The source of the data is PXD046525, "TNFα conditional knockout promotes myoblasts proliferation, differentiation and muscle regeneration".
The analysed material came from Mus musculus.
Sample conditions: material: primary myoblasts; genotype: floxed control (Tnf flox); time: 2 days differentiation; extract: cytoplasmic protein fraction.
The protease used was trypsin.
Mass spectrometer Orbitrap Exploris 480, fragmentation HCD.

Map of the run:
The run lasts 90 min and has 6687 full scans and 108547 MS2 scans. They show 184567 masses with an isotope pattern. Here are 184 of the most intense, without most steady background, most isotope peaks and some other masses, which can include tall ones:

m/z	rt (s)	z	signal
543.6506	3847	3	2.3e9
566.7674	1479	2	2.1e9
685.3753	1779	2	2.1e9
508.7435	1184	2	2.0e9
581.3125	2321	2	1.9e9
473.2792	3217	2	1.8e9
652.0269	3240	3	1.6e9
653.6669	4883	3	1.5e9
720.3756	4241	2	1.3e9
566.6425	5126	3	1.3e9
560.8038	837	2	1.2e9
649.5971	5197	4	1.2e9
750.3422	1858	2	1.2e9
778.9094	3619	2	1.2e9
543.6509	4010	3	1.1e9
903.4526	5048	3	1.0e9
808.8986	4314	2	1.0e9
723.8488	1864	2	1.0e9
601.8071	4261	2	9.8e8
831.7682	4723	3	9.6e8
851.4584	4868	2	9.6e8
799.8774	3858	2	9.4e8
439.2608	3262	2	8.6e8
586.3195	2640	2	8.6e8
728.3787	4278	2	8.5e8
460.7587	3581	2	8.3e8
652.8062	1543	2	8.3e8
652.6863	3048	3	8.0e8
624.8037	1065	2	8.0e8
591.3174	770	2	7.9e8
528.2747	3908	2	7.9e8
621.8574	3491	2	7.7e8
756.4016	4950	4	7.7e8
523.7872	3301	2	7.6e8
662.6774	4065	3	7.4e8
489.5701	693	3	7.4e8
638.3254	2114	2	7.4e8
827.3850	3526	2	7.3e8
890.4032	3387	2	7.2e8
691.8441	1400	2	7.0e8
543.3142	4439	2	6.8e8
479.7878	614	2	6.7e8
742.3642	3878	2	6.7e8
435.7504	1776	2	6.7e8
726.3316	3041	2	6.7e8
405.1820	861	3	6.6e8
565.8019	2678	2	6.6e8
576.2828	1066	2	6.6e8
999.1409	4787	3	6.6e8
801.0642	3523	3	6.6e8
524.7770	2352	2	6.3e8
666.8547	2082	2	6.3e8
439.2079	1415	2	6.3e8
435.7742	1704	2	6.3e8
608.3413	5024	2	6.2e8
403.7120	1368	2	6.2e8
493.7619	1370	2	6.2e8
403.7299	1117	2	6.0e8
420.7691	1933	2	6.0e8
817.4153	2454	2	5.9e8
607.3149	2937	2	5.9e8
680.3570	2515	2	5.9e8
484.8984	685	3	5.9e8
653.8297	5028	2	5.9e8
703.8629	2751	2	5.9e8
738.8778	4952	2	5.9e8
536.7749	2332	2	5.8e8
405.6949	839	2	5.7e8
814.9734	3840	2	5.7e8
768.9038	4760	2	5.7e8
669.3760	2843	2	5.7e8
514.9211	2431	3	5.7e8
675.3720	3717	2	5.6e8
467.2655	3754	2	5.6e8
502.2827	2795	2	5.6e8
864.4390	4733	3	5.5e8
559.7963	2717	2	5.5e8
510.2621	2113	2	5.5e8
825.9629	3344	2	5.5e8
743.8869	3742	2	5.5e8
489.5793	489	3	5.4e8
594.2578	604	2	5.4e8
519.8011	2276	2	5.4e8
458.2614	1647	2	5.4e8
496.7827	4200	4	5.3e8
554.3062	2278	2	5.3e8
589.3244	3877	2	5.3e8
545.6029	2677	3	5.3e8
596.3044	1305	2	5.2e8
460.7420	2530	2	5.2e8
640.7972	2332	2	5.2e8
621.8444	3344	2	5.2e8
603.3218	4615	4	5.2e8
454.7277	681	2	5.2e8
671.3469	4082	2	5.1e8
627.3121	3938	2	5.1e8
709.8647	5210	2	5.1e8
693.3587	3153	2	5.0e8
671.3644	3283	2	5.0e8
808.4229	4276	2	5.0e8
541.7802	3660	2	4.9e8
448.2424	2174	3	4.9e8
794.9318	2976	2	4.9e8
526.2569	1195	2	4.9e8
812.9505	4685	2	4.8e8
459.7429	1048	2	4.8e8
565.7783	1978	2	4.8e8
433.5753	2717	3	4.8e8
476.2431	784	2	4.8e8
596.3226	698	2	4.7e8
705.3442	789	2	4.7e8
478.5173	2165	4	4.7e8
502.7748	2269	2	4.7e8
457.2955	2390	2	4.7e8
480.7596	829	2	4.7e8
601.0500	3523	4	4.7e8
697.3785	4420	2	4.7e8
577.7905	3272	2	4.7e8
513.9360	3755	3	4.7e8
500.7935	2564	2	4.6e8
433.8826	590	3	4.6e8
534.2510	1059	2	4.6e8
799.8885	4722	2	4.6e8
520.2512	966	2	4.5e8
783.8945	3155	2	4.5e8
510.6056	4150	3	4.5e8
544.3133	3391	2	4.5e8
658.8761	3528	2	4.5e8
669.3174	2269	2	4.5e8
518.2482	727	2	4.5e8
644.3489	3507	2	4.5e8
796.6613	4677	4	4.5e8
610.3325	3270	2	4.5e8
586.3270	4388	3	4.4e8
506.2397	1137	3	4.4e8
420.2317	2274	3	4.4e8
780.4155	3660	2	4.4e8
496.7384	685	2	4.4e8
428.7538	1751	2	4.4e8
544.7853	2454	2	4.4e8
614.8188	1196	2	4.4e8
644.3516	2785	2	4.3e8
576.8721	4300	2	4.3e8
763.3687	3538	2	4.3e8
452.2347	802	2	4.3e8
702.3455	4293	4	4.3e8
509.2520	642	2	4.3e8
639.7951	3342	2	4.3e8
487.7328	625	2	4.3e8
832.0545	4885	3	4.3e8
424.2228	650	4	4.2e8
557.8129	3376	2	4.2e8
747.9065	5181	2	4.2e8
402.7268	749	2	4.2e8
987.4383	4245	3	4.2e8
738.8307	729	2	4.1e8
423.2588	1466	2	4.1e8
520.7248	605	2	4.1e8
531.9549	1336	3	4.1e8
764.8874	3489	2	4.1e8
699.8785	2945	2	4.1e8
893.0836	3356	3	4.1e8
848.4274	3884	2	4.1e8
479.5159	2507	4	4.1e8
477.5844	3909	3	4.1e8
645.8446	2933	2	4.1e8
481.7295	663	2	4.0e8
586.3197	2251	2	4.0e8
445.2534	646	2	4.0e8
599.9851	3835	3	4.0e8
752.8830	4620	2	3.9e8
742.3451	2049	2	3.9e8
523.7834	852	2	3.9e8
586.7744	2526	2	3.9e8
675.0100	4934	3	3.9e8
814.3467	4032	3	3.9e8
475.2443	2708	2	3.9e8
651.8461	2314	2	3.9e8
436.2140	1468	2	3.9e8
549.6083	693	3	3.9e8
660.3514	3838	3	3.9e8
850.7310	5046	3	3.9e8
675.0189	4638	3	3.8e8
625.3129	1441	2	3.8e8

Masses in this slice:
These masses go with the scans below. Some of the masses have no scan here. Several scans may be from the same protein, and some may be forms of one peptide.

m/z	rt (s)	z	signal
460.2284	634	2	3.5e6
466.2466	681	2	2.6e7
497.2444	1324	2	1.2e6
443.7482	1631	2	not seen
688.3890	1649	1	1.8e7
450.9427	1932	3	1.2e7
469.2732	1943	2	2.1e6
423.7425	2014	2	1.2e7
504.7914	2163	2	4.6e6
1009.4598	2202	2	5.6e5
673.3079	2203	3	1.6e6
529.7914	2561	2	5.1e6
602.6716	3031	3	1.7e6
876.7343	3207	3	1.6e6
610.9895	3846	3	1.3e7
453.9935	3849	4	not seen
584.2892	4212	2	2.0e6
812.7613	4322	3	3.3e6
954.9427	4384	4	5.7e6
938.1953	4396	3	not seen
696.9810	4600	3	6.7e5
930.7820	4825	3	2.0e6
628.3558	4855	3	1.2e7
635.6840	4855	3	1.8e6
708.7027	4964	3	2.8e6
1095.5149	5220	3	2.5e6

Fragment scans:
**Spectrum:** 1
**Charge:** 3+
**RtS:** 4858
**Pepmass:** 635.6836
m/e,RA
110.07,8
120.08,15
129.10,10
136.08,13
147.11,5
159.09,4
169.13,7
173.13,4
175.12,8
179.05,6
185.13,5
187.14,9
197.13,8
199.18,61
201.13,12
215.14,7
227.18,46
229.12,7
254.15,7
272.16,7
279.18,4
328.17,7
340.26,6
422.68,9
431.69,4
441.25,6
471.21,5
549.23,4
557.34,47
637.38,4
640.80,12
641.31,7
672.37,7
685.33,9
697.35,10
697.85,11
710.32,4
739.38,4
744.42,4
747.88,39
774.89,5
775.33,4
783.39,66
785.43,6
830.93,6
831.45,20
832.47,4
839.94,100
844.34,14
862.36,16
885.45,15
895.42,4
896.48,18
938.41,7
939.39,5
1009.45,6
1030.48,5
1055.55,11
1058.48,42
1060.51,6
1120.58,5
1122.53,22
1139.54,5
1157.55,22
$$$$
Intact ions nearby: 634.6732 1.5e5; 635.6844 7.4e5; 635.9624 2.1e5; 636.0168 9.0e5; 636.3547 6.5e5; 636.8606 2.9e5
Labelled peaks: 175.12 = y1 +R, 557.34 = y5, 279.18 = y5++, 672.37 = y6 +D, 640.80 = y11++, 697.35 = y12++ +I, 747.88 = y13++ +T, 783.39 = y14++ +A, 839.94 = y15++ +L, 896.48 = y16++ +L, 227.18 = b2 +LL, 340.26 = b3 +L, 1120.58 = b10, 830.93 = y15-H2O++, 199.18 = a2, 169.13 = int PV-CO, 173.13 = int IS-CO, 185.13 = int LA, 187.14 = int TI-CO, 197.13 = int PV, 201.13 = int IS, 215.14 = int TI, 229.12 = int LD, 697.85 = y12++ 13C
Best hit: LLLATISEQELDPVSVR and a sodium ion in place of a proton (+21.982 Da), position not fixed by the fragments
Probability: 0.90
From: Integrin alpha-7 (Itga7, Q61738)

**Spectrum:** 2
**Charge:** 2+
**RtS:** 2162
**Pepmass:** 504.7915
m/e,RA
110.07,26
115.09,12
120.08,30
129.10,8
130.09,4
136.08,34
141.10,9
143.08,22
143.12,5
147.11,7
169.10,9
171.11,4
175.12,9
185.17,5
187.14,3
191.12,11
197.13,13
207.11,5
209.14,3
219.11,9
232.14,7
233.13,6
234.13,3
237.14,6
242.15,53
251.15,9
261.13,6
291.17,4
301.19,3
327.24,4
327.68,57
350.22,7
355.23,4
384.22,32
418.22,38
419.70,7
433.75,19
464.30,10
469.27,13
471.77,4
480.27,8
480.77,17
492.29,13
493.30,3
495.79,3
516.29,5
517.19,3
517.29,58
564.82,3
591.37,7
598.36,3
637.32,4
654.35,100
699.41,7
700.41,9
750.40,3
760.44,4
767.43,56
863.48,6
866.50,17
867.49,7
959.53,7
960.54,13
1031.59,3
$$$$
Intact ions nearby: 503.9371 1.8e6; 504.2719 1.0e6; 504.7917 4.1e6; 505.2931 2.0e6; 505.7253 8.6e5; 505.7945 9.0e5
Labelled peaks: 175.12 = y1 +R, 232.14 = y2 +G, 418.22 = y3 +W, 517.29 = y4 +V, 654.35 = y5 +H, 327.68 = y5++, 767.43 = y6 +L, 384.22 = y6++, 866.50 = y7 +V, 433.75 = y7++, 469.27 = y8++ +A, 143.08 = b2 +AA, 242.15 = b3 +V, 355.23 = b4 +L, 492.29 = b5 +H, 591.37 = b6 +V, 637.32 = y5-NH3, 750.40 = y6-NH3, 115.09 = a2, 327.24 = a4, 464.30 = a5, 495.79 = precursor-H2O++, 143.12 = int AV-CO, 171.11 = int AV, 209.14 = int HV-CO, 237.14 = int HV, 251.15 = int LH, 350.22 = int VLH, 110.07 = imm. H
Best hit: AAVLHVWGR
Probability: 0.99
From: Integrin alpha-7 (Itga7, Q61738)

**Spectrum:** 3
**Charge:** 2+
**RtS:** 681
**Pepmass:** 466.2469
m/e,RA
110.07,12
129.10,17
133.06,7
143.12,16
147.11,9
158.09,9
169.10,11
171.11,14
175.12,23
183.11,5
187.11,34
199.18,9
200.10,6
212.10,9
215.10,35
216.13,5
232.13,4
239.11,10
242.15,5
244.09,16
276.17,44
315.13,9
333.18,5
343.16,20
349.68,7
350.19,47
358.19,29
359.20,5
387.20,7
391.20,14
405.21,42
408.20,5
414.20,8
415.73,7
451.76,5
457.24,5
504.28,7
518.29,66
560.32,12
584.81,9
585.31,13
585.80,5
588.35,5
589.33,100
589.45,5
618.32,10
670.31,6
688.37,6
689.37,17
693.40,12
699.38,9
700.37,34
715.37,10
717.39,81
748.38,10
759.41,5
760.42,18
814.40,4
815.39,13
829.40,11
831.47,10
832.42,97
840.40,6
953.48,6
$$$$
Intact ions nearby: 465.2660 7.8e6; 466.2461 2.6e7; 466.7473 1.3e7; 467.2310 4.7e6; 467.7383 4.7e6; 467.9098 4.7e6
Labelled peaks: 175.12 = y1 +R, 276.17 = y2 +T, 405.21 = y3 +E, 518.29 = y4 +L, 589.33 = y5 +A, 717.39 = y6 +Q, 359.20 = y6++, 832.42 = y7 +D, 215.10 = b2 +VD, 343.16 = b3 +Q, 414.20 = b4 +A, 158.09 = y1-NH3, 387.20 = y3-H2O, 699.38 = y6-H2O, 700.37 = y6-NH3, 350.19 = y6-H2O++, 814.40 = y7-H2O, 815.39 = y7-NH3, 408.20 = y7-NH3++, 187.11 = a2, 457.24 = precursor-H2O++, 200.10 = int QA, 244.09 = int DQ, 315.13 = int DQA
Best hit: VDQALETR
Probability: 0.99
From: Integrin alpha-7 (Itga7, Q61738)
Looks chimeric with: ESPNITDR (2+, m/z 466.23): 391.20 = y3, 504.28 = y4, 618.32 = y5, 715.37 = y6

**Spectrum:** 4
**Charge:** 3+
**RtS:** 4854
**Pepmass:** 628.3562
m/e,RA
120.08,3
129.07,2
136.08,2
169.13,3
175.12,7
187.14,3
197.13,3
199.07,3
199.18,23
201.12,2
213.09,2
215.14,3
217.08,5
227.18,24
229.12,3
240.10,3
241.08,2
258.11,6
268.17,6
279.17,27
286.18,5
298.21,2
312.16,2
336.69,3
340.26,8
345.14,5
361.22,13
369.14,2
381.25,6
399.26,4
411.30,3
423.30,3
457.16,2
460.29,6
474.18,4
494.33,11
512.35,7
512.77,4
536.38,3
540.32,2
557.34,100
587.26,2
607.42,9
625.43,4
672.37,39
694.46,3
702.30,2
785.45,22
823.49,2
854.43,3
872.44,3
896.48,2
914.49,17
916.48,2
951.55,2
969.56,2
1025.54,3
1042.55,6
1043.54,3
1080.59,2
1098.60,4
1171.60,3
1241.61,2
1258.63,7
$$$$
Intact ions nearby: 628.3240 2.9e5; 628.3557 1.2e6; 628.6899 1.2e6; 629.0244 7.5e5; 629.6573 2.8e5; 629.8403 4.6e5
Against scan 1, this peptide measures about 21.98 Da lighter. Recurring here: scan 1's b2, b3, y1, y5, y5++ and y6. Moved by the same mass: that scan's b10 to 1098.60.
Labelled peaks: 175.12 = y1 +R, 361.22 = y3 +SV, 460.29 = y4 +V, 557.34 = y5 +P, 279.17 = y5++, 672.37 = y6 +D, 336.69 = y6++, 785.45 = y7 +L, 914.49 = y8 +E, 1042.55 = y9 +Q, 1171.60 = y10 +E, 1258.63 = y11 +S, 227.18 = b2 +LL, 340.26 = b3 +L, 411.30 = b4 +A, 512.35 = b5 +T, 625.43 = b6 +I, 969.56 = b9 +SEQ, 1098.60 = b10 +E, 540.32 = y5-NH3, 896.48 = y8-H2O, 1025.54 = y9-NH3, 512.77 = y9-H2O++, 1241.61 = y11-NH3, 494.33 = b5-H2O, 607.42 = b6-H2O, 694.46 = b7-H2O, 823.49 = b8-H2O, 951.55 = b9-H2O, 1080.59 = b10-H2O, 199.18 = a2, 169.13 = int PV-CO, 187.14 = int TI-CO, 197.13 = int PV, 199.07 = int SE-H2O, 201.12 = int IS, 213.09 = int DP, 215.14 = int TI, 217.08 = int SE, 229.12 = int LD, 240.10 = int EQ-H2O, 258.11 = int EQ, 268.17 = int LAT-H2O, 286.18 = int LAT, 298.21 = int LLA, 312.16 = int DPV, 345.14 = int SEQ, 399.26 = int LLAT, 474.18 = int SEQE
Best hit: LLLATISEQELDPVSVR
Probability: 0.99
From: Integrin alpha-7 (Itga7, Q61738)

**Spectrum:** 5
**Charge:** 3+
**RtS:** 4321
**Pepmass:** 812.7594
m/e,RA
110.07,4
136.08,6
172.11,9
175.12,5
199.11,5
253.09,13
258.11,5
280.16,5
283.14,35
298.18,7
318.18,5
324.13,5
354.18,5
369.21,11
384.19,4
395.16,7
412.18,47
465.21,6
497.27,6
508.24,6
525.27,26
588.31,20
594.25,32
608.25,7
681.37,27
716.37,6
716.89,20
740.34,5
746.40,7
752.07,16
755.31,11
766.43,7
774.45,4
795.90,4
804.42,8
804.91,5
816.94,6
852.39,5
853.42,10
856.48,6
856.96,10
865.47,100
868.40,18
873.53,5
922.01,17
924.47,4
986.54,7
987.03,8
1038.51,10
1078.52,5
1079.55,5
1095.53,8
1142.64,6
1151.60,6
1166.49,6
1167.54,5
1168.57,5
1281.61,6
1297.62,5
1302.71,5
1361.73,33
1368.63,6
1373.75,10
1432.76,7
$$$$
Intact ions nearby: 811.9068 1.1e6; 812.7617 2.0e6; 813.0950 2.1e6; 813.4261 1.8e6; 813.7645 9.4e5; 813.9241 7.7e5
Labelled peaks: 175.12 = y1 +R, 588.31 = y5, 716.37 = y6 +Q, 853.42 = y7 +H, 924.47 = y8 +A, 1038.51 = y9 +N, 1151.60 = y10 +L, 1361.73 = y12 +PI, 681.37 = y12++, 1432.76 = y13 +A, 716.89 = y13++, 766.43 = y14++ +V, 816.94 = y15++ +T, 865.47 = y16++ +P, 922.01 = y17++ +L, 986.54 = y18++ +E, 752.07 = y21+++ +PGQ, 465.21 = b5, 594.25 = b6 +E, 856.48 = y16-H2O++, 856.96 = y16-NH3++, 199.11 = int PT, 258.11 = int QE, 280.16 = int PTV-H2O, 283.14 = int PGQ, 298.18 = int PTV, 354.18 = int APGQ, 369.21 = int PTVA, 412.18 = int PGQE, 525.27 = int PGQEL, 110.07 = imm. H
Best hit: (pyro)-QAPGQELPTVAPILNAHQPSTQR
Probability: 0.99
From: Integrin alpha-7 (Itga7, Q61738)
Looks chimeric with: DHADSNIVIMLVGNK (2+, m/z 813.42): 253.09 = b2, 318.18 = y3, 324.13 = b3, 774.45 = y7, 852.39 = b8, 1302.71 = y12, 1373.75 = y13

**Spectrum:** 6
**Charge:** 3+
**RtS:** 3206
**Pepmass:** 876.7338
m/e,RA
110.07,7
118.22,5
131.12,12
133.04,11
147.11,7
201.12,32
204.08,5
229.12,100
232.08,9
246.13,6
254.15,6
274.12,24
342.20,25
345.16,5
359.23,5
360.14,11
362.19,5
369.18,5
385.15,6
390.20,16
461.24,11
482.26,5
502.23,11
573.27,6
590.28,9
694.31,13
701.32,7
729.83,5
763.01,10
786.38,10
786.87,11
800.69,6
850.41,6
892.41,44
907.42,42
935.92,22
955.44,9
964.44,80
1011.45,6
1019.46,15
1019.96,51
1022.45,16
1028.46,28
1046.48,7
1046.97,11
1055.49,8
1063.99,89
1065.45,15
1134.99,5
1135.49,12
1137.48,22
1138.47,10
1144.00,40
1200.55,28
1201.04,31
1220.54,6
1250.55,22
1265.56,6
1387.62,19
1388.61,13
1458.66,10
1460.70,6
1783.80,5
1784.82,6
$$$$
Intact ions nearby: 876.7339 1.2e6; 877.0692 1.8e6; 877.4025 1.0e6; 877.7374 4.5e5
Labelled peaks: 147.11 = y1 +K, 390.20 = y4 +GGE, 461.24 = y5 +A, 590.28 = y6 +E, 850.41 = y8 +PY, 907.42 = y9 +G, 1022.45 = y10 +D, 1137.48 = y11 +D, 1250.55 = y12 +L, 1387.62 = y13 +H, 694.31 = y13++, 1458.66 = y14 +A, 729.83 = y14++, 786.38 = y15++ +L, 1783.80 = y17 +PD, 892.41 = y17++, 935.92 = y18++ +S, 964.44 = y19++ +G, 1028.46 = y20++ +Q, 1063.99 = y21++ +A, 1144.00 = y22++ +C(cam), 763.01 = y22+++, 1200.55 = y23++ +L, 229.12 = b2 +VE, 342.20 = b3 +L, 502.23 = b4 +C(cam), 573.27 = b5 +A, 701.32 = b6 +Q, 1019.96 = b19++, 955.44 = y19-H2O++, 1019.46 = y20-H2O++, 1055.49 = y21-NH3++, 1134.99 = y22-H2O++, 1135.49 = y22-NH3++, 1011.45 = b19-NH3++, 201.12 = a2, 232.08 = int C(cam)A, 246.13 = int LC(cam)-CO, 274.12 = int LC(cam), 345.16 = int LC(cam)A, 360.14 = int C(cam)AQ, 110.07 = imm. H, 133.04 = imm. C(cam), 786.87 = y15++ 13C
Best hit: VELC(cam)AQGSPDLAHLDDGPYEAGGEK
Probability: 0.99
From: Integrin alpha-7 (Itga7, Q61738)

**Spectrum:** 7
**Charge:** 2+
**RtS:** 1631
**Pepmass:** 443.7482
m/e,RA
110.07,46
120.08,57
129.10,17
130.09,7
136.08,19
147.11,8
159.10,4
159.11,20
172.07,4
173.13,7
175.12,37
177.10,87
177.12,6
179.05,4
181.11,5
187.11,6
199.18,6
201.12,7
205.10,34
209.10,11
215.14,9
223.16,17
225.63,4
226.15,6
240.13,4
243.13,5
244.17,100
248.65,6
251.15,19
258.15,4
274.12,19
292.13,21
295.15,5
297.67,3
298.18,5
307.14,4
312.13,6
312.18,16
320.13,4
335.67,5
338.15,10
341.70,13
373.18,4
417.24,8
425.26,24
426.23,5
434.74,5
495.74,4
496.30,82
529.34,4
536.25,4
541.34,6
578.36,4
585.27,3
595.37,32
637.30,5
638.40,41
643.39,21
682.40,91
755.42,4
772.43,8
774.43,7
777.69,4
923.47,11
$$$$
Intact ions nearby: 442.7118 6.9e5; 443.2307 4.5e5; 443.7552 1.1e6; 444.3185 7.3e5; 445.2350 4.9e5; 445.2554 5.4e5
Labelled peaks: 175.12 = y1 +R, 312.18 = y2 +H, 425.26 = y3 +L, 496.30 = y4 +A, 248.65 = y4++, 595.37 = y5 +V, 298.18 = y5++, 682.40 = y6 +S, 341.70 = y6++, 205.10 = b2 +GF, 292.13 = b3 +S, 295.15 = y2-NH3, 274.12 = b3-H2O, 373.18 = b4-H2O, 177.10 = a2, 434.74 = precursor-H2O++, 159.11 = int SV-CO, 187.11 = int SV, 223.16 = int LH-CO, 240.13 = int SVA-H2O, 251.15 = int LH, 258.15 = int SVA, 110.07 = imm. H, 120.08 = imm. F
Best hit: GFSVALHR
Probability: 0.99
From: Integrin alpha-7 (Itga7, Q61738)

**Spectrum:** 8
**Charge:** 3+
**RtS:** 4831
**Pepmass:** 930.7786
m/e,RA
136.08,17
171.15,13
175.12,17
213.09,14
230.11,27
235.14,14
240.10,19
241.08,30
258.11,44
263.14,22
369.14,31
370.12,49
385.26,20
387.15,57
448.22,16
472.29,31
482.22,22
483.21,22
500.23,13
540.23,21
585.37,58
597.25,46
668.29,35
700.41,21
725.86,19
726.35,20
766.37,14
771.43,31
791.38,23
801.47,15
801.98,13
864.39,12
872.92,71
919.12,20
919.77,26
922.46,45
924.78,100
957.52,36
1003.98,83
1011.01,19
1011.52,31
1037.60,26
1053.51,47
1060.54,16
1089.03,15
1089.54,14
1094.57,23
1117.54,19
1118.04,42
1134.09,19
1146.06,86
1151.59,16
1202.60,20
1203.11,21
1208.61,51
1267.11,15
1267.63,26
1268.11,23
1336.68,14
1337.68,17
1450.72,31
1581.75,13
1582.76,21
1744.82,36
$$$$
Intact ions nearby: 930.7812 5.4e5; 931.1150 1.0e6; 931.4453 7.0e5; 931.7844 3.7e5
Labelled peaks: 175.12 = y1 +R, 385.26 = y3 +PL, 472.29 = y4 +S, 585.37 = y5 +I, 700.41 = y6 +D, 771.43 = y7 +A, 957.52 = y8 +W, 1094.57 = y9 +H, 1151.59 = y10 +G, 1208.61 = y11 +G, 1336.68 = y12 +Q, 1450.72 = y13 +N, 725.86 = y13++, 1581.75 = y14 +M, 791.38 = y14++, 1744.82 = y15 +Y, 872.92 = y15++, 922.46 = y16++ +V, 1003.98 = y17++ +Y, 1053.51 = y18++ +V, 1089.03 = y19++ +A, 1117.54 = y20++ +G, 1146.06 = y21++ +G, 1202.60 = y22++ +L, 1267.11 = y23++ +E, 258.11 = b2 +QE, 387.15 = b3 +E, 500.23 = b4 +L, 864.39 = y15-NH3++, 240.10 = b2-H2O, 241.08 = b2-NH3, 369.14 = b3-H2O, 370.12 = b3-NH3, 482.22 = b4-H2O, 483.21 = b4-NH3, 540.23 = b5-NH3, 597.25 = b6-NH3, 668.29 = b7-NH3, 766.37 = b8-H2O, 230.11 = a2, 924.78 = precursor-H2O+++, 235.14 = int VY-CO, 263.14 = int VY, 136.08 = imm. Y, 1118.04 = y20++ 13C, 1337.68 = y12 13C, 1582.76 = y14 13C
Best hit: QEELGGAVYVYMNQGGHWADISPLR
Probability: 0.90
From: Integrin alpha-7 (Itga7, Q61738)

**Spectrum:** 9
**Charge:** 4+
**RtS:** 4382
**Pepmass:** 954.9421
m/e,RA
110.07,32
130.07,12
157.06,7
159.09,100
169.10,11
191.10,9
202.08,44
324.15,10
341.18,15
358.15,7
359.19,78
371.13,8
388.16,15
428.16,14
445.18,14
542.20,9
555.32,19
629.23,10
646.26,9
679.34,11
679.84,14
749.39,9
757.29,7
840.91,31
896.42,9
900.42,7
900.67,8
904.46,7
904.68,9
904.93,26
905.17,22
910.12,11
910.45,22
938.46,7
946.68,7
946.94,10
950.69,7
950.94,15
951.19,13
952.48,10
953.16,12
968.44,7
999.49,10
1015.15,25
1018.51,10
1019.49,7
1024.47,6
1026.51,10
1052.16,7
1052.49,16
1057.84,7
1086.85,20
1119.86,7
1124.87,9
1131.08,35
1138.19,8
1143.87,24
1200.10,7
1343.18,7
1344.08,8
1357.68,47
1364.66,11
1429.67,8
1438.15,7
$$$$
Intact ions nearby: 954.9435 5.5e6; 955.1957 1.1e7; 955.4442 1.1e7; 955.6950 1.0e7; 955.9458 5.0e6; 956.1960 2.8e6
Labelled peaks: 191.10 = y2 +TA, 359.19 = y4 +PA, 555.32 = y6 +PV, 749.39 = y8 +GH, 1018.51 = y11 +GPD, 1357.68 = y14 +PEL, 679.34 = y14++, 840.91 = y16++ +WH, 1131.08 = y22++, 1364.66 = y27++, 910.12 = y27+++, 1015.15 = y29+++ +WE, 1057.84 = y30+++ +Q, 1086.85 = y31+++ +S, 1124.87 = y32+++ +N, 1143.87 = y33+++ +G, 904.68 = y34++++ +W, 202.08 = b2 +SN, 388.16 = b3 +W, 445.18 = b4 +G, 646.26 = b6 +NS, 341.18 = y4-H2O, 371.13 = b3-NH3, 428.16 = b4-NH3, 542.20 = b5-NH3, 629.23 = b6-NH3, 757.29 = b7-NH3, 950.69 = precursor-NH3++++, 169.10 = int PA, 324.15 = int WH, 358.15 = int NWG, 110.07 = imm. H, 159.09 = imm. W, 679.84 = y14++ 13C, 904.93 = y34++++ 13C, 905.17 = y34++++ 13C2, 910.45 = y27+++ 13C, 950.94 = precursor-NH3++++ 13C, 951.19 = precursor-NH3++++ 13C2
Best hit: SNWGNSQWEGSDAHPILAADWHPELGPDGHPVPATA
Probability: 0.90
From: Integrin alpha-7 (Itga7, Q61738)

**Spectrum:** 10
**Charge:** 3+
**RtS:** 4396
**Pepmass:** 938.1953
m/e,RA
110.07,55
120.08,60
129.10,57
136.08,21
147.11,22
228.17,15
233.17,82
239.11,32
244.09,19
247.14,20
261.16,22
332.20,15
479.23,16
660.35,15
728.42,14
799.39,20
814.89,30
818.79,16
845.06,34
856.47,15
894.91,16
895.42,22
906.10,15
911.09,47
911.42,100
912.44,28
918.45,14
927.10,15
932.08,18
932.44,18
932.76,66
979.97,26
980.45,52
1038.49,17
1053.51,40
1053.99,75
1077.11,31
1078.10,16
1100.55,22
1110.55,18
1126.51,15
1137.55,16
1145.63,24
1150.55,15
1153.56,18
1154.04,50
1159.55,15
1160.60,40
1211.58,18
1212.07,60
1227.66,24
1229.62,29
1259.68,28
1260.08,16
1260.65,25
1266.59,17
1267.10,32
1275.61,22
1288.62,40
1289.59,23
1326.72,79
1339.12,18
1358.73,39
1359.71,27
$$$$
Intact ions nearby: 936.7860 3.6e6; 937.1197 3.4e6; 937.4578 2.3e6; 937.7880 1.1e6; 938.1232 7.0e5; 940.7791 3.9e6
Labelled peaks: 147.11 = y1 +K, 1326.72 = y13, 1077.11 = y22++, 1145.63 = y23++ +H, 247.14 = b2 +VF, 660.35 = b5 +IYH, 1160.60 = b11, 1259.68 = b12 +V, 1358.73 = b13 +V, 129.10 = y1-H2O, 110.07 = imm. H, 120.08 = imm. F, 136.08 = imm. Y
Best hit: VFIYHGSSLGVVVKPSQVLEGEAVGIK
Probability: 0.90
From: Integrin alpha-7 (Itga7, Q61738)

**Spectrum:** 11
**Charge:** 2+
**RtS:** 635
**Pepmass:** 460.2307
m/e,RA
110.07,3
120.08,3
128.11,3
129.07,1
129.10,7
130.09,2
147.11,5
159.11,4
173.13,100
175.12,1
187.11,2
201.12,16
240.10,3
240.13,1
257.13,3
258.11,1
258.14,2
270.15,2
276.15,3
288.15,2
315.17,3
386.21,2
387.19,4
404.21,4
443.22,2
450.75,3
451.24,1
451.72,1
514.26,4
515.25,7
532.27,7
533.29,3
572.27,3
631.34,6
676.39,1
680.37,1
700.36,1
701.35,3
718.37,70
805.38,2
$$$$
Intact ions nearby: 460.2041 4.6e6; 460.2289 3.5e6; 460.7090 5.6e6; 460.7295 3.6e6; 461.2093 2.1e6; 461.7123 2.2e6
Labelled peaks: 147.11 = y1 +K, 276.15 = y2 +E, 533.29 = y4 +KE, 680.37 = y5 +F, 240.10 = b2 +(pyro)-QQ, 129.10 = y1-H2O, 130.09 = y1-NH3, 258.14 = y2-H2O, 387.19 = y3-H2O, 451.72 = precursor-NH3++, 120.08 = imm. F
Best hit: (pyro)-QQFKEEK
Probability: 0.85
Other contenders: anything else (confidence 0.15)
From: Integrin alpha-7 (Itga7, Q61738)

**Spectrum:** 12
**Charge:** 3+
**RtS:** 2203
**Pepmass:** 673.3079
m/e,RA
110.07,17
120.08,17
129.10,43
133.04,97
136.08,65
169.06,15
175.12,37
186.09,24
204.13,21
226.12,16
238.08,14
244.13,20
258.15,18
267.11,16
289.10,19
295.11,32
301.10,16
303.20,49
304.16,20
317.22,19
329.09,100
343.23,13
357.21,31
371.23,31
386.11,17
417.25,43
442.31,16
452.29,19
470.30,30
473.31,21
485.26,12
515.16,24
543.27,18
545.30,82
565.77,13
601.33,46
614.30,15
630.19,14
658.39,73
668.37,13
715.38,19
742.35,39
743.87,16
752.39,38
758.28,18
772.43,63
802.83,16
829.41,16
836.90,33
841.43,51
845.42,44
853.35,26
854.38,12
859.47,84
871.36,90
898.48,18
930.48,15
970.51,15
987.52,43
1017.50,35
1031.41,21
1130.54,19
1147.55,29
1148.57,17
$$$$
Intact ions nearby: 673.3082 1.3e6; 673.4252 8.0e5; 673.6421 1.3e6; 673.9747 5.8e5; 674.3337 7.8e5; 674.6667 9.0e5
Labelled peaks: 175.12 = y1 +R, 304.16 = y2 +E, 417.25 = y3 +L, 545.30 = y4 +Q, 658.39 = y5 +L, 772.43 = y6 +N, 859.47 = y7 +S, 987.52 = y8 +Q, 1147.55 = y9 +C(cam), 752.39 = y12++ +DKI, 845.42 = y14++ +GE, 169.06 = b2 +(pyro)-QG, 329.09 = b3 +C(cam), 386.11 = b4 +G, 515.16 = b5 +E, 630.19 = b6 +D, 758.28 = b7 +K, 871.36 = b8 +I, 1031.41 = b9 +C(cam), 970.51 = y8-NH3, 485.26 = y8-H2O++, 1130.54 = y9-NH3, 565.77 = y9-NH3++, 743.87 = y12-NH3++, 836.90 = y14-NH3++, 853.35 = b8-H2O, 301.10 = a3, 244.13 = int DK, 289.10 = int C(cam)Q, 357.21 = int DKI, 133.04 = imm. C(cam)
Best hit: (pyro)-QGC(cam)GEDKIC(cam)QSNLQLER
Probability: 0.99
From: Integrin alpha-7 (Itga7, Q61738) (or a close relative)

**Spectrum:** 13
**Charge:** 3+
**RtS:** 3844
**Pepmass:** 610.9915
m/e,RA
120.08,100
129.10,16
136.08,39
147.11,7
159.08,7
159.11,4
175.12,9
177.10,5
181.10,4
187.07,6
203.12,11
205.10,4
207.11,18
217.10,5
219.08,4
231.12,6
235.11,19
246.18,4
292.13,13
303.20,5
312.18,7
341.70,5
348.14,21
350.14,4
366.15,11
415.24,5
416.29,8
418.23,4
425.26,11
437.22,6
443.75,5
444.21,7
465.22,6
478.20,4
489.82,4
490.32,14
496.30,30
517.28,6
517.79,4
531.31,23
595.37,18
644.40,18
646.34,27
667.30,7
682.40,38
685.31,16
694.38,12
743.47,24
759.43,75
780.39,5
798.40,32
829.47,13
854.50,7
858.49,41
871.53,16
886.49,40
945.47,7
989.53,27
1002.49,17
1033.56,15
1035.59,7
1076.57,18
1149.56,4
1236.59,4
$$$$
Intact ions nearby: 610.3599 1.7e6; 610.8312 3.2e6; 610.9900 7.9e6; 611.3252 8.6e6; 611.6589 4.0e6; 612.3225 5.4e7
Relative to scan 7, the neutral mass is about 944.47 Da heavier. Shared peaks include scan 7's y1, y2, y3, y4, y5, y6 and y6++. Moved by the same mass: that scan's b2 to 1149.56 (b11 here), b3 to 1236.59 (b12 here).
Labelled peaks: 175.12 = y1 +R, 312.18 = y2 +H, 425.26 = y3 +L, 496.30 = y4 +A, 595.37 = y5 +V, 682.40 = y6 +S, 341.70 = y6++, 829.47 = y7 +F, 415.24 = y7++, 886.49 = y8 +G, 443.75 = y8++, 1033.56 = y9 +F, 517.28 = y9++, 694.38 = y13++, 444.21 = b4, 685.31 = b7 +PGS, 798.40 = b8 +L, 945.47 = b9 +F, 1002.49 = b10 +G, 1149.56 = b11 +F, 1236.59 = b12 +S, 667.30 = b7-H2O, 780.39 = b8-H2O, 159.08 = int EG-CO, 177.10 = int FG-CO, 187.07 = int EG, 205.10 = int FG, 207.11 = int FS-CO, 217.10 = int FS-H2O, 235.11 = int FS, 292.13 = int GFS, 120.08 = imm. F
Best hit: KEGEPGSLFGFSVALHR
Probability: 0.99
From: Integrin alpha-7 (Itga7, Q61738)

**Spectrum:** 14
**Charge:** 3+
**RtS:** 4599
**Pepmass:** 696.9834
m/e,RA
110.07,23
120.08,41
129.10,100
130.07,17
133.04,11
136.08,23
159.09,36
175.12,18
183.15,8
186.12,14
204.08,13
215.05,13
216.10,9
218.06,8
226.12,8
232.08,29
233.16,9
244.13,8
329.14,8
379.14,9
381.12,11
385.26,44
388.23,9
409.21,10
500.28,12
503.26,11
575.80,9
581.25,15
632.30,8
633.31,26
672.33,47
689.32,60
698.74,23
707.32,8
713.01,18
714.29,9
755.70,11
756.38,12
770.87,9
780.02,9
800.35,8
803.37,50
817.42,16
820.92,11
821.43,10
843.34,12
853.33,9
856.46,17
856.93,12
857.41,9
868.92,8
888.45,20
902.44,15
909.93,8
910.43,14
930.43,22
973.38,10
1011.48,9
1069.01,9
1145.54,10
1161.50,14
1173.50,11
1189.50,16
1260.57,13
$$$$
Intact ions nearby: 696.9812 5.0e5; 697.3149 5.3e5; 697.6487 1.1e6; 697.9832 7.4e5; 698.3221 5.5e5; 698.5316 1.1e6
Labelled peaks: 175.12 = y1 +R, 714.29 = y5, 843.34 = y6 +E, 216.10 = b3 +TGG, 707.32 = b7, 689.32 = b7-H2O, 120.08 = imm. F, 133.04 = imm. C(cam), 136.08 = imm. Y
Best hit: TGGLFAC(cam)PLSLEETDC(cam)YR
Probability: 0.90
From: Integrin alpha-7 (Itga7, Q61738)

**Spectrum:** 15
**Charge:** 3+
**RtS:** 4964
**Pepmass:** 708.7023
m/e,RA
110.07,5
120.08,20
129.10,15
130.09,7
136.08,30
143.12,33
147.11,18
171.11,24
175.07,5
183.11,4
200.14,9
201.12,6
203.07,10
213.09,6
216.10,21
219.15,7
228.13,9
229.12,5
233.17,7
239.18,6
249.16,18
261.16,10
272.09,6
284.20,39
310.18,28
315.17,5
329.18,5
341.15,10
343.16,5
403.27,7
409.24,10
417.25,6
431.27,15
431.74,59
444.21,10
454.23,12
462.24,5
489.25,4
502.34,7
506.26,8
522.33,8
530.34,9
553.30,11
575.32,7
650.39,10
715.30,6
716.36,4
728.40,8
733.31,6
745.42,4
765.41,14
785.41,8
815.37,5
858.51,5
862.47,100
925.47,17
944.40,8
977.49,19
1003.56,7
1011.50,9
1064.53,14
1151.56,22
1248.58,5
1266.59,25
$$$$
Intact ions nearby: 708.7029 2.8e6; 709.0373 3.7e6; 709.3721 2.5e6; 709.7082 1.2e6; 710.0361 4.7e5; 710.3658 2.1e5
Labelled peaks: 147.11 = y1 +K, 310.18 = y2 +Y, 409.24 = y3 +V, 522.33 = y4 +L, 650.39 = y5 +Q, 765.41 = y6 +D, 862.47 = y7 +P, 431.74 = y7++, 977.49 = y8 +D, 489.25 = y8++, 1064.53 = y9 +S, 1151.56 = y10 +S, 1266.59 = y11 +D, 171.11 = b2 +GL, 284.20 = b3 +L, 431.27 = b4 +F, 530.34 = b5 +V, 745.42 = b7 +TN, 858.51 = b8 +I, 129.10 = y1-H2O, 130.09 = y1-NH3, 1248.58 = y11-H2O, 728.40 = b7-NH3, 143.12 = a2, 403.27 = a4, 502.34 = a5, 175.07 = int SS, 183.11 = int VT-H2O, 200.14 = int NI-CO, 201.12 = int VT, 203.07 = int DS, 213.09 = int DP, 216.10 = int TN, 228.13 = int NI, 229.12 = int ID, 233.17 = int LF-CO, 261.16 = int LF, 315.17 = int VTN, 329.18 = int TNI, 341.15 = int PDQ, 343.16 = int NID, 444.21 = int TNID, 454.23 = int PDQL, 462.24 = int FVTN, 553.30 = int PDQLV, 716.36 = int PDQLVY, 120.08 = imm. F, 136.08 = imm. Y
Best hit: GLLFVTNIDSSDPDQLVYK
Probability: 0.99
From: Integrin alpha-7 (Itga7, Q61738)

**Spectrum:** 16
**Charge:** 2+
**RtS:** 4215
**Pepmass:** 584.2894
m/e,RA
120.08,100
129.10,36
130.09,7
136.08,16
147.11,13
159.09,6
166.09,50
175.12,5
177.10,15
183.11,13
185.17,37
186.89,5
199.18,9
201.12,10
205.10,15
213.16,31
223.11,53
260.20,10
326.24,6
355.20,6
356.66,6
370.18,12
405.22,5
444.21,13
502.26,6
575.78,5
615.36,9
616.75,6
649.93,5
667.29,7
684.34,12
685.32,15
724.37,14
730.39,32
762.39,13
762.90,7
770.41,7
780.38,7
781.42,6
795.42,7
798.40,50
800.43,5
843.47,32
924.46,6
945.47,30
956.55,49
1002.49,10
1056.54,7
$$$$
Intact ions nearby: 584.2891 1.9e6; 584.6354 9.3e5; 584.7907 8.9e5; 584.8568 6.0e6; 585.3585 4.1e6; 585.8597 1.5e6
Compared with scan 13, the neutral mass is about 663.39 Da lighter. The peaks in common include that scan's b4, b7, b8, b9 and b10. Moved by the same mass: scan 13's y8 to 223.11 (y2 here), y9 to 370.18 (y3 here).
Labelled peaks: 166.09 = y1 +F, 223.11 = y2 +G, 370.18 = y3 +F, 724.37 = y7, 444.21 = b4, 685.32 = b7 +PGS, 798.40 = b8 +L, 945.47 = b9 +F, 1002.49 = b10 +G, 205.10 = y2-H2O, 780.38 = b8-H2O, 770.41 = a8, 575.78 = precursor-NH3++, 183.11 = int SL-H2O, 201.12 = int SL, 355.20 = int PGSL, 405.22 = int GSLF, 120.08 = imm. F
Best hit: KEGEPGSLFGF
Probability: 0.99
From: Integrin alpha-7 (Itga7, Q61738)

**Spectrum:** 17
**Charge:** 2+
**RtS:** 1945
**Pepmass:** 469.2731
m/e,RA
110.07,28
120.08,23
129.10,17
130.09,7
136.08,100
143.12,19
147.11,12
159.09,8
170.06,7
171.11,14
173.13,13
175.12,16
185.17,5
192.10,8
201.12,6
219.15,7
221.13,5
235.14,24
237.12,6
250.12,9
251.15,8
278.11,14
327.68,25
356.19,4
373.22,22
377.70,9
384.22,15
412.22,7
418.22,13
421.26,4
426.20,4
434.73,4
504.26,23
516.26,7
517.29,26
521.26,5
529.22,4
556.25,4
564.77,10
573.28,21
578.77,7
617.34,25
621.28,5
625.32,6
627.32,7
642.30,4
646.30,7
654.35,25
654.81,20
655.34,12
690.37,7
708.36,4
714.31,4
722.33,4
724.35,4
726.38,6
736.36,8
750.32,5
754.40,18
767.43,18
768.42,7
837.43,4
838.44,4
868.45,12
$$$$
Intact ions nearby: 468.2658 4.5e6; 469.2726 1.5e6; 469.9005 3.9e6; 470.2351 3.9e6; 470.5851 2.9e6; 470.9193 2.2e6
Relative to scan 2, this peptide measures about 71.04 Da lighter. Shared peaks include that scan's y1, y3, y4, y5, y5++, y6 and y6++. Moved by the same mass: that scan's b3 to 171.11 (b2 here), b5 to 421.26 (b4 here).
Labelled peaks: 175.12 = y1 +R, 418.22 = y3 +WG, 517.29 = y4 +V, 654.35 = y5 +H, 327.68 = y5++, 767.43 = y6 +L, 384.22 = y6++, 171.11 = b2 +AV, 421.26 = b4 +LH, 143.12 = a2, 110.07 = imm. H, 159.09 = imm. W
Best hit: AVLHVWGR
Probability: 0.98
From: Integrin alpha-7 (Itga7, Q61738)

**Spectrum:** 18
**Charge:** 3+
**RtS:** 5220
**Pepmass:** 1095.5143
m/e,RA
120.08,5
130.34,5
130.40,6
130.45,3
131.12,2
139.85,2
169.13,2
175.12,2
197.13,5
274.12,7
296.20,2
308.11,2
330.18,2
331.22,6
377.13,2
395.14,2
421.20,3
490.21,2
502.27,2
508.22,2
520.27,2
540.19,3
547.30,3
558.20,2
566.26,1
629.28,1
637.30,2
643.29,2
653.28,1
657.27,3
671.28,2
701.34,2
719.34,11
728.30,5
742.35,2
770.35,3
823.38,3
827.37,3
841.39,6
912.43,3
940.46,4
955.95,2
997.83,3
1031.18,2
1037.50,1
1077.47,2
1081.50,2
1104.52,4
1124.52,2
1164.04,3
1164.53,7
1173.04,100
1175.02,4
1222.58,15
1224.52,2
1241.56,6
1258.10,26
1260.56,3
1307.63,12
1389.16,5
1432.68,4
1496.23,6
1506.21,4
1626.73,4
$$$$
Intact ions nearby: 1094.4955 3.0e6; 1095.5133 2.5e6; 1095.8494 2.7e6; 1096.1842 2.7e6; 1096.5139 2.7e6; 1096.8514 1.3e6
Labelled peaks: 175.12 = y1 +R, 331.22 = y2 +R, 547.30 = y4 +TD, 719.34 = y6 +GD, 1241.56 = y10, 912.43 = y16++, 955.95 = y17++ +S, 1124.52 = y20++ +SSY, 1173.04 = y21++ +P, 1222.58 = y22++ +V, 1258.10 = y23++ +A, 1307.63 = y24++ +V, 1389.16 = y25++ +Y, 1432.68 = y26++ +S, 1506.21 = y27++ +F, 274.12 = b2 +IC(cam), 421.20 = b3 +F, 508.22 = b4 +S, 770.35 = b6 +YV, 841.39 = b7 +A, 940.46 = b8 +V, 701.34 = y6-H2O, 1224.52 = y10-NH3, 1164.04 = y21-H2O++, 1164.53 = y21-NH3++, 490.21 = b4-H2O, 653.28 = b5-H2O, 823.38 = b7-H2O, 169.13 = int VP-CO, 197.13 = int VP, 308.11 = int C(cam)F, 377.13 = int C(cam)FS-H2O, 395.14 = int C(cam)FS, 558.20 = int C(cam)FSY, 120.08 = imm. F
Best hit: IC(cam)FSYVAVPSSYSPSVALDYMLDGDTDRR
Probability: 0.99
From: Integrin alpha-7 (Itga7, Q61738)

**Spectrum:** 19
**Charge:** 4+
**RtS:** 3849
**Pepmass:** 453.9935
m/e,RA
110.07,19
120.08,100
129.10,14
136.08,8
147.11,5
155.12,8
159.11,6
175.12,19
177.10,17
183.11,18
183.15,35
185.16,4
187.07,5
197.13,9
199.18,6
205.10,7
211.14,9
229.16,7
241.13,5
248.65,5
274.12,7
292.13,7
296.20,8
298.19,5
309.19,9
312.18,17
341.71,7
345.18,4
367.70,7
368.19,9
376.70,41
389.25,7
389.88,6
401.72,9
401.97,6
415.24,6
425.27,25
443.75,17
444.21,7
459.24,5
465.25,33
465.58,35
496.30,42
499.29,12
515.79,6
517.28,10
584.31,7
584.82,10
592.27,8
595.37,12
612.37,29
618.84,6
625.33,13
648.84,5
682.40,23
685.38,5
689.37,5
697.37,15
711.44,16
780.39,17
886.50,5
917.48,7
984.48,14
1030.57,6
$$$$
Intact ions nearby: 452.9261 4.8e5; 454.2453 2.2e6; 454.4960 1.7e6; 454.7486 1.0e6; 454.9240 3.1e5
Compared with scan 13, this peptide measures about 18.01 Da lighter. The peaks in common include scan 13's y4, y5, y6, y6++, y7++, y8, y8++ and y9++. Moved by the same mass, divided by the ion's charge: that scan's b8 to 780.39, b10 to 984.48, y13++ to 685.38.
Labelled peaks: 175.12 = y1 +R, 312.18 = y2 +H, 425.27 = y3 +L, 496.30 = y4 +A, 248.65 = y4++, 595.37 = y5 +V, 298.19 = y5++, 682.40 = y6 +S, 341.71 = y6++, 415.24 = y7++ +F, 886.50 = y8 +G, 443.75 = y8++, 517.28 = y9++ +F, 345.18 = y9+++, 685.38 = y13++, 444.21 = b4, 780.39 = b8, 984.48 = b10 +FG, 155.12 = int S(-h2o)L-CO, 177.10 = int FG-CO, 183.11 = int S(-h2o)L, 187.07 = int EG, 205.10 = int FG, 274.12 = int GFS-H2O, 292.13 = int GFS, 110.07 = imm. H, 120.08 = imm. F
Best hit: KEGEPGS(-h2o)LFGFSVALHR
Probability: 0.80
Other contenders: anything else (confidence 0.20)
From: Integrin alpha-7 (Itga7, Q61738), if the peptide is right

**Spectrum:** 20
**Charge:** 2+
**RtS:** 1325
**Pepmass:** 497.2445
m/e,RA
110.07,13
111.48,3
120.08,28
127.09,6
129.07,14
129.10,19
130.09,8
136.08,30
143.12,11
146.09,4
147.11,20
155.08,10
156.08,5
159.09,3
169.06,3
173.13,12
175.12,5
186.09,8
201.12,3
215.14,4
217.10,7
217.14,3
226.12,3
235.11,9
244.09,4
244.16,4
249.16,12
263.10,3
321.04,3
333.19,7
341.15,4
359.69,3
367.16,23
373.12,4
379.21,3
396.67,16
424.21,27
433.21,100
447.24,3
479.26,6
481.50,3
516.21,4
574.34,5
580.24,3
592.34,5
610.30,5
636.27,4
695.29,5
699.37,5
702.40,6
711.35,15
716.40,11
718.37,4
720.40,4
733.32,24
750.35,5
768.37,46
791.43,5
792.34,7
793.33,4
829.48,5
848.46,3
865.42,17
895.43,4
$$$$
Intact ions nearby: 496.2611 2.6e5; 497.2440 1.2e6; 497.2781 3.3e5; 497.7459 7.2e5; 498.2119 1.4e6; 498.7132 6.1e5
Labelled peaks: 147.11 = y1 +K, 333.19 = y2 +W, 447.24 = y3 +N, 610.30 = y4 +Y, 711.35 = y5 +T, 768.37 = y6 +G, 865.42 = y7 +P, 433.21 = y7++, 129.07 = b2 +GA, 226.12 = b3 +P, 129.10 = y1-H2O, 130.09 = y1-NH3, 750.35 = y6-H2O, 424.21 = y7-H2O++, 127.09 = int PG-CO, 155.08 = int PG, 136.08 = imm. Y, 159.09 = imm. W
Best hit: GAPGTYNWK
Probability: 0.99
From: Integrin alpha-7 (Itga7, Q61738) (or a close relative)

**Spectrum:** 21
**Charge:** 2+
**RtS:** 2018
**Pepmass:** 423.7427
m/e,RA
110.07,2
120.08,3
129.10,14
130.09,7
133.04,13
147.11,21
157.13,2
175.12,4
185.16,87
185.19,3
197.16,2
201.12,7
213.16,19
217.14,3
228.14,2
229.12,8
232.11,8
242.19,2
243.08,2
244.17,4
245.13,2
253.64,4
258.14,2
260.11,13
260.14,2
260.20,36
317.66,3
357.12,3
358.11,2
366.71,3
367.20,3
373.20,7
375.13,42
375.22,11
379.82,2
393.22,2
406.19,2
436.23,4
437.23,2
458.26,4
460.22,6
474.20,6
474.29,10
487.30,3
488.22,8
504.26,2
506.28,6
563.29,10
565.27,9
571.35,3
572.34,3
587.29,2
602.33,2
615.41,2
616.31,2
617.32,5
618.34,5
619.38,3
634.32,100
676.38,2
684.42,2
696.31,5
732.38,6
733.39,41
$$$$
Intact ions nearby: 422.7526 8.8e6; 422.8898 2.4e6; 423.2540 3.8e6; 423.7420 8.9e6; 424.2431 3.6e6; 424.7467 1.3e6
Labelled peaks: 147.11 = y1 +K, 260.20 = y2 +I, 375.22 = y3 +D, 474.29 = y4 +V, 634.32 = y5 +C(cam), 317.66 = y5++, 733.39 = y6 +V, 367.20 = y6++, 213.16 = b2 +LV, 587.29 = b5 +C(cam)VD, 129.10 = y1-H2O, 130.09 = y1-NH3, 242.19 = y2-H2O, 616.31 = y5-H2O, 185.16 = a2, 201.12 = int DI-CO, 229.12 = int DI, 232.11 = int VC(cam)-CO, 260.11 = int VC(cam), 375.13 = int C(cam)VD, 474.20 = int VC(cam)VD, 488.22 = int C(cam)VDI, 133.04 = imm. C(cam)
Best hit: LVC(cam)VDIK
Probability: 0.99
From: Integrin alpha-7 (Itga7, Q61738)
Looks chimeric with: KTEVLMENFR (3+, m/z 422.89): 175.12 = y1, 436.23 = y3, 458.26 = b4, 571.35 = b5, 696.31 = y5

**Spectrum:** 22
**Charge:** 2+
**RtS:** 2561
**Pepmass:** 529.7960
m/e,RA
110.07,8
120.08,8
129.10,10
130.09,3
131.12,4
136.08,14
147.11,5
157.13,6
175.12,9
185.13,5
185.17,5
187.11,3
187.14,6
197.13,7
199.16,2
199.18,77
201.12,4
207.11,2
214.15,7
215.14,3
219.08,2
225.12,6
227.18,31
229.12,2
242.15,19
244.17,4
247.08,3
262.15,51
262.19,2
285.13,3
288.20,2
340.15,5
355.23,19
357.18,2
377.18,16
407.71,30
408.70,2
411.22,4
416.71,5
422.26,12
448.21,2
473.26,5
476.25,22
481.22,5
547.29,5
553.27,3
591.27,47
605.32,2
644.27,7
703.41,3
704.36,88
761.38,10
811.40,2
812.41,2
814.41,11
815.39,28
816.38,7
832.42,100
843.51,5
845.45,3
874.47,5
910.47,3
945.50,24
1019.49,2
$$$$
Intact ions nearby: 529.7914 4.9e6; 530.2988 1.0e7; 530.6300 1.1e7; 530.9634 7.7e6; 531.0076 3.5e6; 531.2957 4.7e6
Labelled peaks: 175.12 = y1 +R, 262.15 = y2 +S, 377.18 = y3 +D, 476.25 = y4 +V, 591.27 = y5 +D, 704.36 = y6 +L, 832.42 = y7 +Q, 416.71 = y7++, 945.50 = y8 +L, 473.26 = y8++, 227.18 = b2 +IL, 355.23 = b3 +Q, 814.41 = y7-H2O, 815.39 = y7-NH3, 407.71 = y7-H2O++, 199.18 = a2, 201.12 = int LD-CO, 214.15 = int LQ-CO, 229.12 = int LD, 242.15 = int LQ, 357.18 = int QLD
Best hit: ILQLDVDSR
Probability: 0.99
From: Integrin alpha-7 (Itga7, Q61738)

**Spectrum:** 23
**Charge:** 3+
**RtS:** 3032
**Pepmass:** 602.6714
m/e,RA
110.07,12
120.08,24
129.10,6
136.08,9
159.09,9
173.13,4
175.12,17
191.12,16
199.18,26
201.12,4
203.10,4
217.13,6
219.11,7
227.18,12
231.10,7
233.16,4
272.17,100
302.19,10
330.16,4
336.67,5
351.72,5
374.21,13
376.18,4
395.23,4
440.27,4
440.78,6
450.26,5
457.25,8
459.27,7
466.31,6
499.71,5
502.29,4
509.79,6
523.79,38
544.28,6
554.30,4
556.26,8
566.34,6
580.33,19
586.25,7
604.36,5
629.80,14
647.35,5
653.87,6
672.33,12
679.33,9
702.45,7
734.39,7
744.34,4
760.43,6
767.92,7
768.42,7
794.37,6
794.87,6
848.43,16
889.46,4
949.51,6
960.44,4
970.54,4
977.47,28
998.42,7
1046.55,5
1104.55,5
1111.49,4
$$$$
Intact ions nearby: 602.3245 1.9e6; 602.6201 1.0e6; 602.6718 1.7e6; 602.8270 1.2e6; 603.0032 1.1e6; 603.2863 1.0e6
Labelled peaks: 175.12 = y1 +R, 272.17 = y2 +P, 647.35 = y5 +FID, 760.43 = y6 +I, 889.46 = y7 +E, 1104.55 = y9 +SQ, 466.31 = b4, 302.19 = b5++ +H, 702.45 = b6 +V, 351.72 = b6++, 395.23 = b7++ +S, 459.27 = b8++ +Q, 523.79 = b9++ +E, 580.33 = b10++ +I, 653.87 = b11++ +F, 767.92 = b13++ +ID, 544.28 = y9-NH3++, 768.42 = y13-NH3++, 450.26 = b8-H2O++, 376.18 = int FID, 110.07 = imm. H, 120.08 = imm. F
Best hit: RPVLHVSQEIFIDPR
Probability: 0.99
From: Integrin alpha-7 (Itga7, Q61738)

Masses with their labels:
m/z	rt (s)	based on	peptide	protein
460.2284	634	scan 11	(pyro)-QQFKEEK	Itga7
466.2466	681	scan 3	VDQALETR	Itga7
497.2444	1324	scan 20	GAPGTYNWK	Itga7 (or a close relative)
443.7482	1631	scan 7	GFSVALHR	Itga7
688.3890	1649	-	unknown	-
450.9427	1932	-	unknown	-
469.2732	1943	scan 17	AVLHVWGR	Itga7
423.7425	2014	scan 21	LVC(cam)VDIK	Itga7
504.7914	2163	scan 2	AAVLHVWGR	Itga7
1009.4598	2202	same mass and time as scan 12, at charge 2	(pyro)-QGC(cam)GEDKIC(cam)QSNLQLER	Itga7 (or a close relative)
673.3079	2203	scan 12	(pyro)-QGC(cam)GEDKIC(cam)QSNLQLER	Itga7 (or a close relative)
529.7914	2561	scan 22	ILQLDVDSR	Itga7
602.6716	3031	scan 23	RPVLHVSQEIFIDPR	Itga7
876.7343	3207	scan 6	VELC(cam)AQGSPDLAHLDDGPYEAGGEK	Itga7
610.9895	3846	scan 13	KEGEPGSLFGFSVALHR	Itga7
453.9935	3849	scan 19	KEGEPGS(-h2o)LFGFSVALHR (uncertain)	Itga7, if the peptide is right
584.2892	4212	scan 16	KEGEPGSLFGF	Itga7
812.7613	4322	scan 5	(pyro)-QAPGQELPTVAPILNAHQPSTQR	Itga7
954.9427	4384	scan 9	SNWGNSQWEGSDAHPILAADWHPELGPDGHPVPATA	Itga7
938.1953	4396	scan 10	VFIYHGSSLGVVVKPSQVLEGEAVGIK	Itga7
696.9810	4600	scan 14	TGGLFAC(cam)PLSLEETDC(cam)YR	Itga7
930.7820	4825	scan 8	QEELGGAVYVYMNQGGHWADISPLR	Itga7
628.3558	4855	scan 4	LLLATISEQELDPVSVR	Itga7
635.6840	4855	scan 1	LLLATISEQELDPVSVR + a sodium ion in place of a proton (+21.982 Da) (site open)	Itga7
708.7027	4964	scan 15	GLLFVTNIDSSDPDQLVYK	Itga7
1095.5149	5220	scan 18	IC(cam)FSYVAVPSSYSPSVALDYMLDGDTDRR	Itga7

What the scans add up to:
- Scans 1, 2, 3, 4, 5, 6, 7, 8, 9, 10, 11, 12, 13, 14, 15, 16, 17, 18, 20, 21, 22 and 23: 21 peptides of Integrin alpha-7 (Itga7, Q61738). These scans cover residues 44-60, 88-105, 150-157, 215-223, 228-252, 268-286, 392-416, 455-481, 516-530, 544-579, 649-671, 679-695, 826-842, 945-953, 1012-1020, 1131-1137 and 1144-1179 of its 1179 residues. 2 of the peptides could also come from a close relative. Scan 19 may belong here too.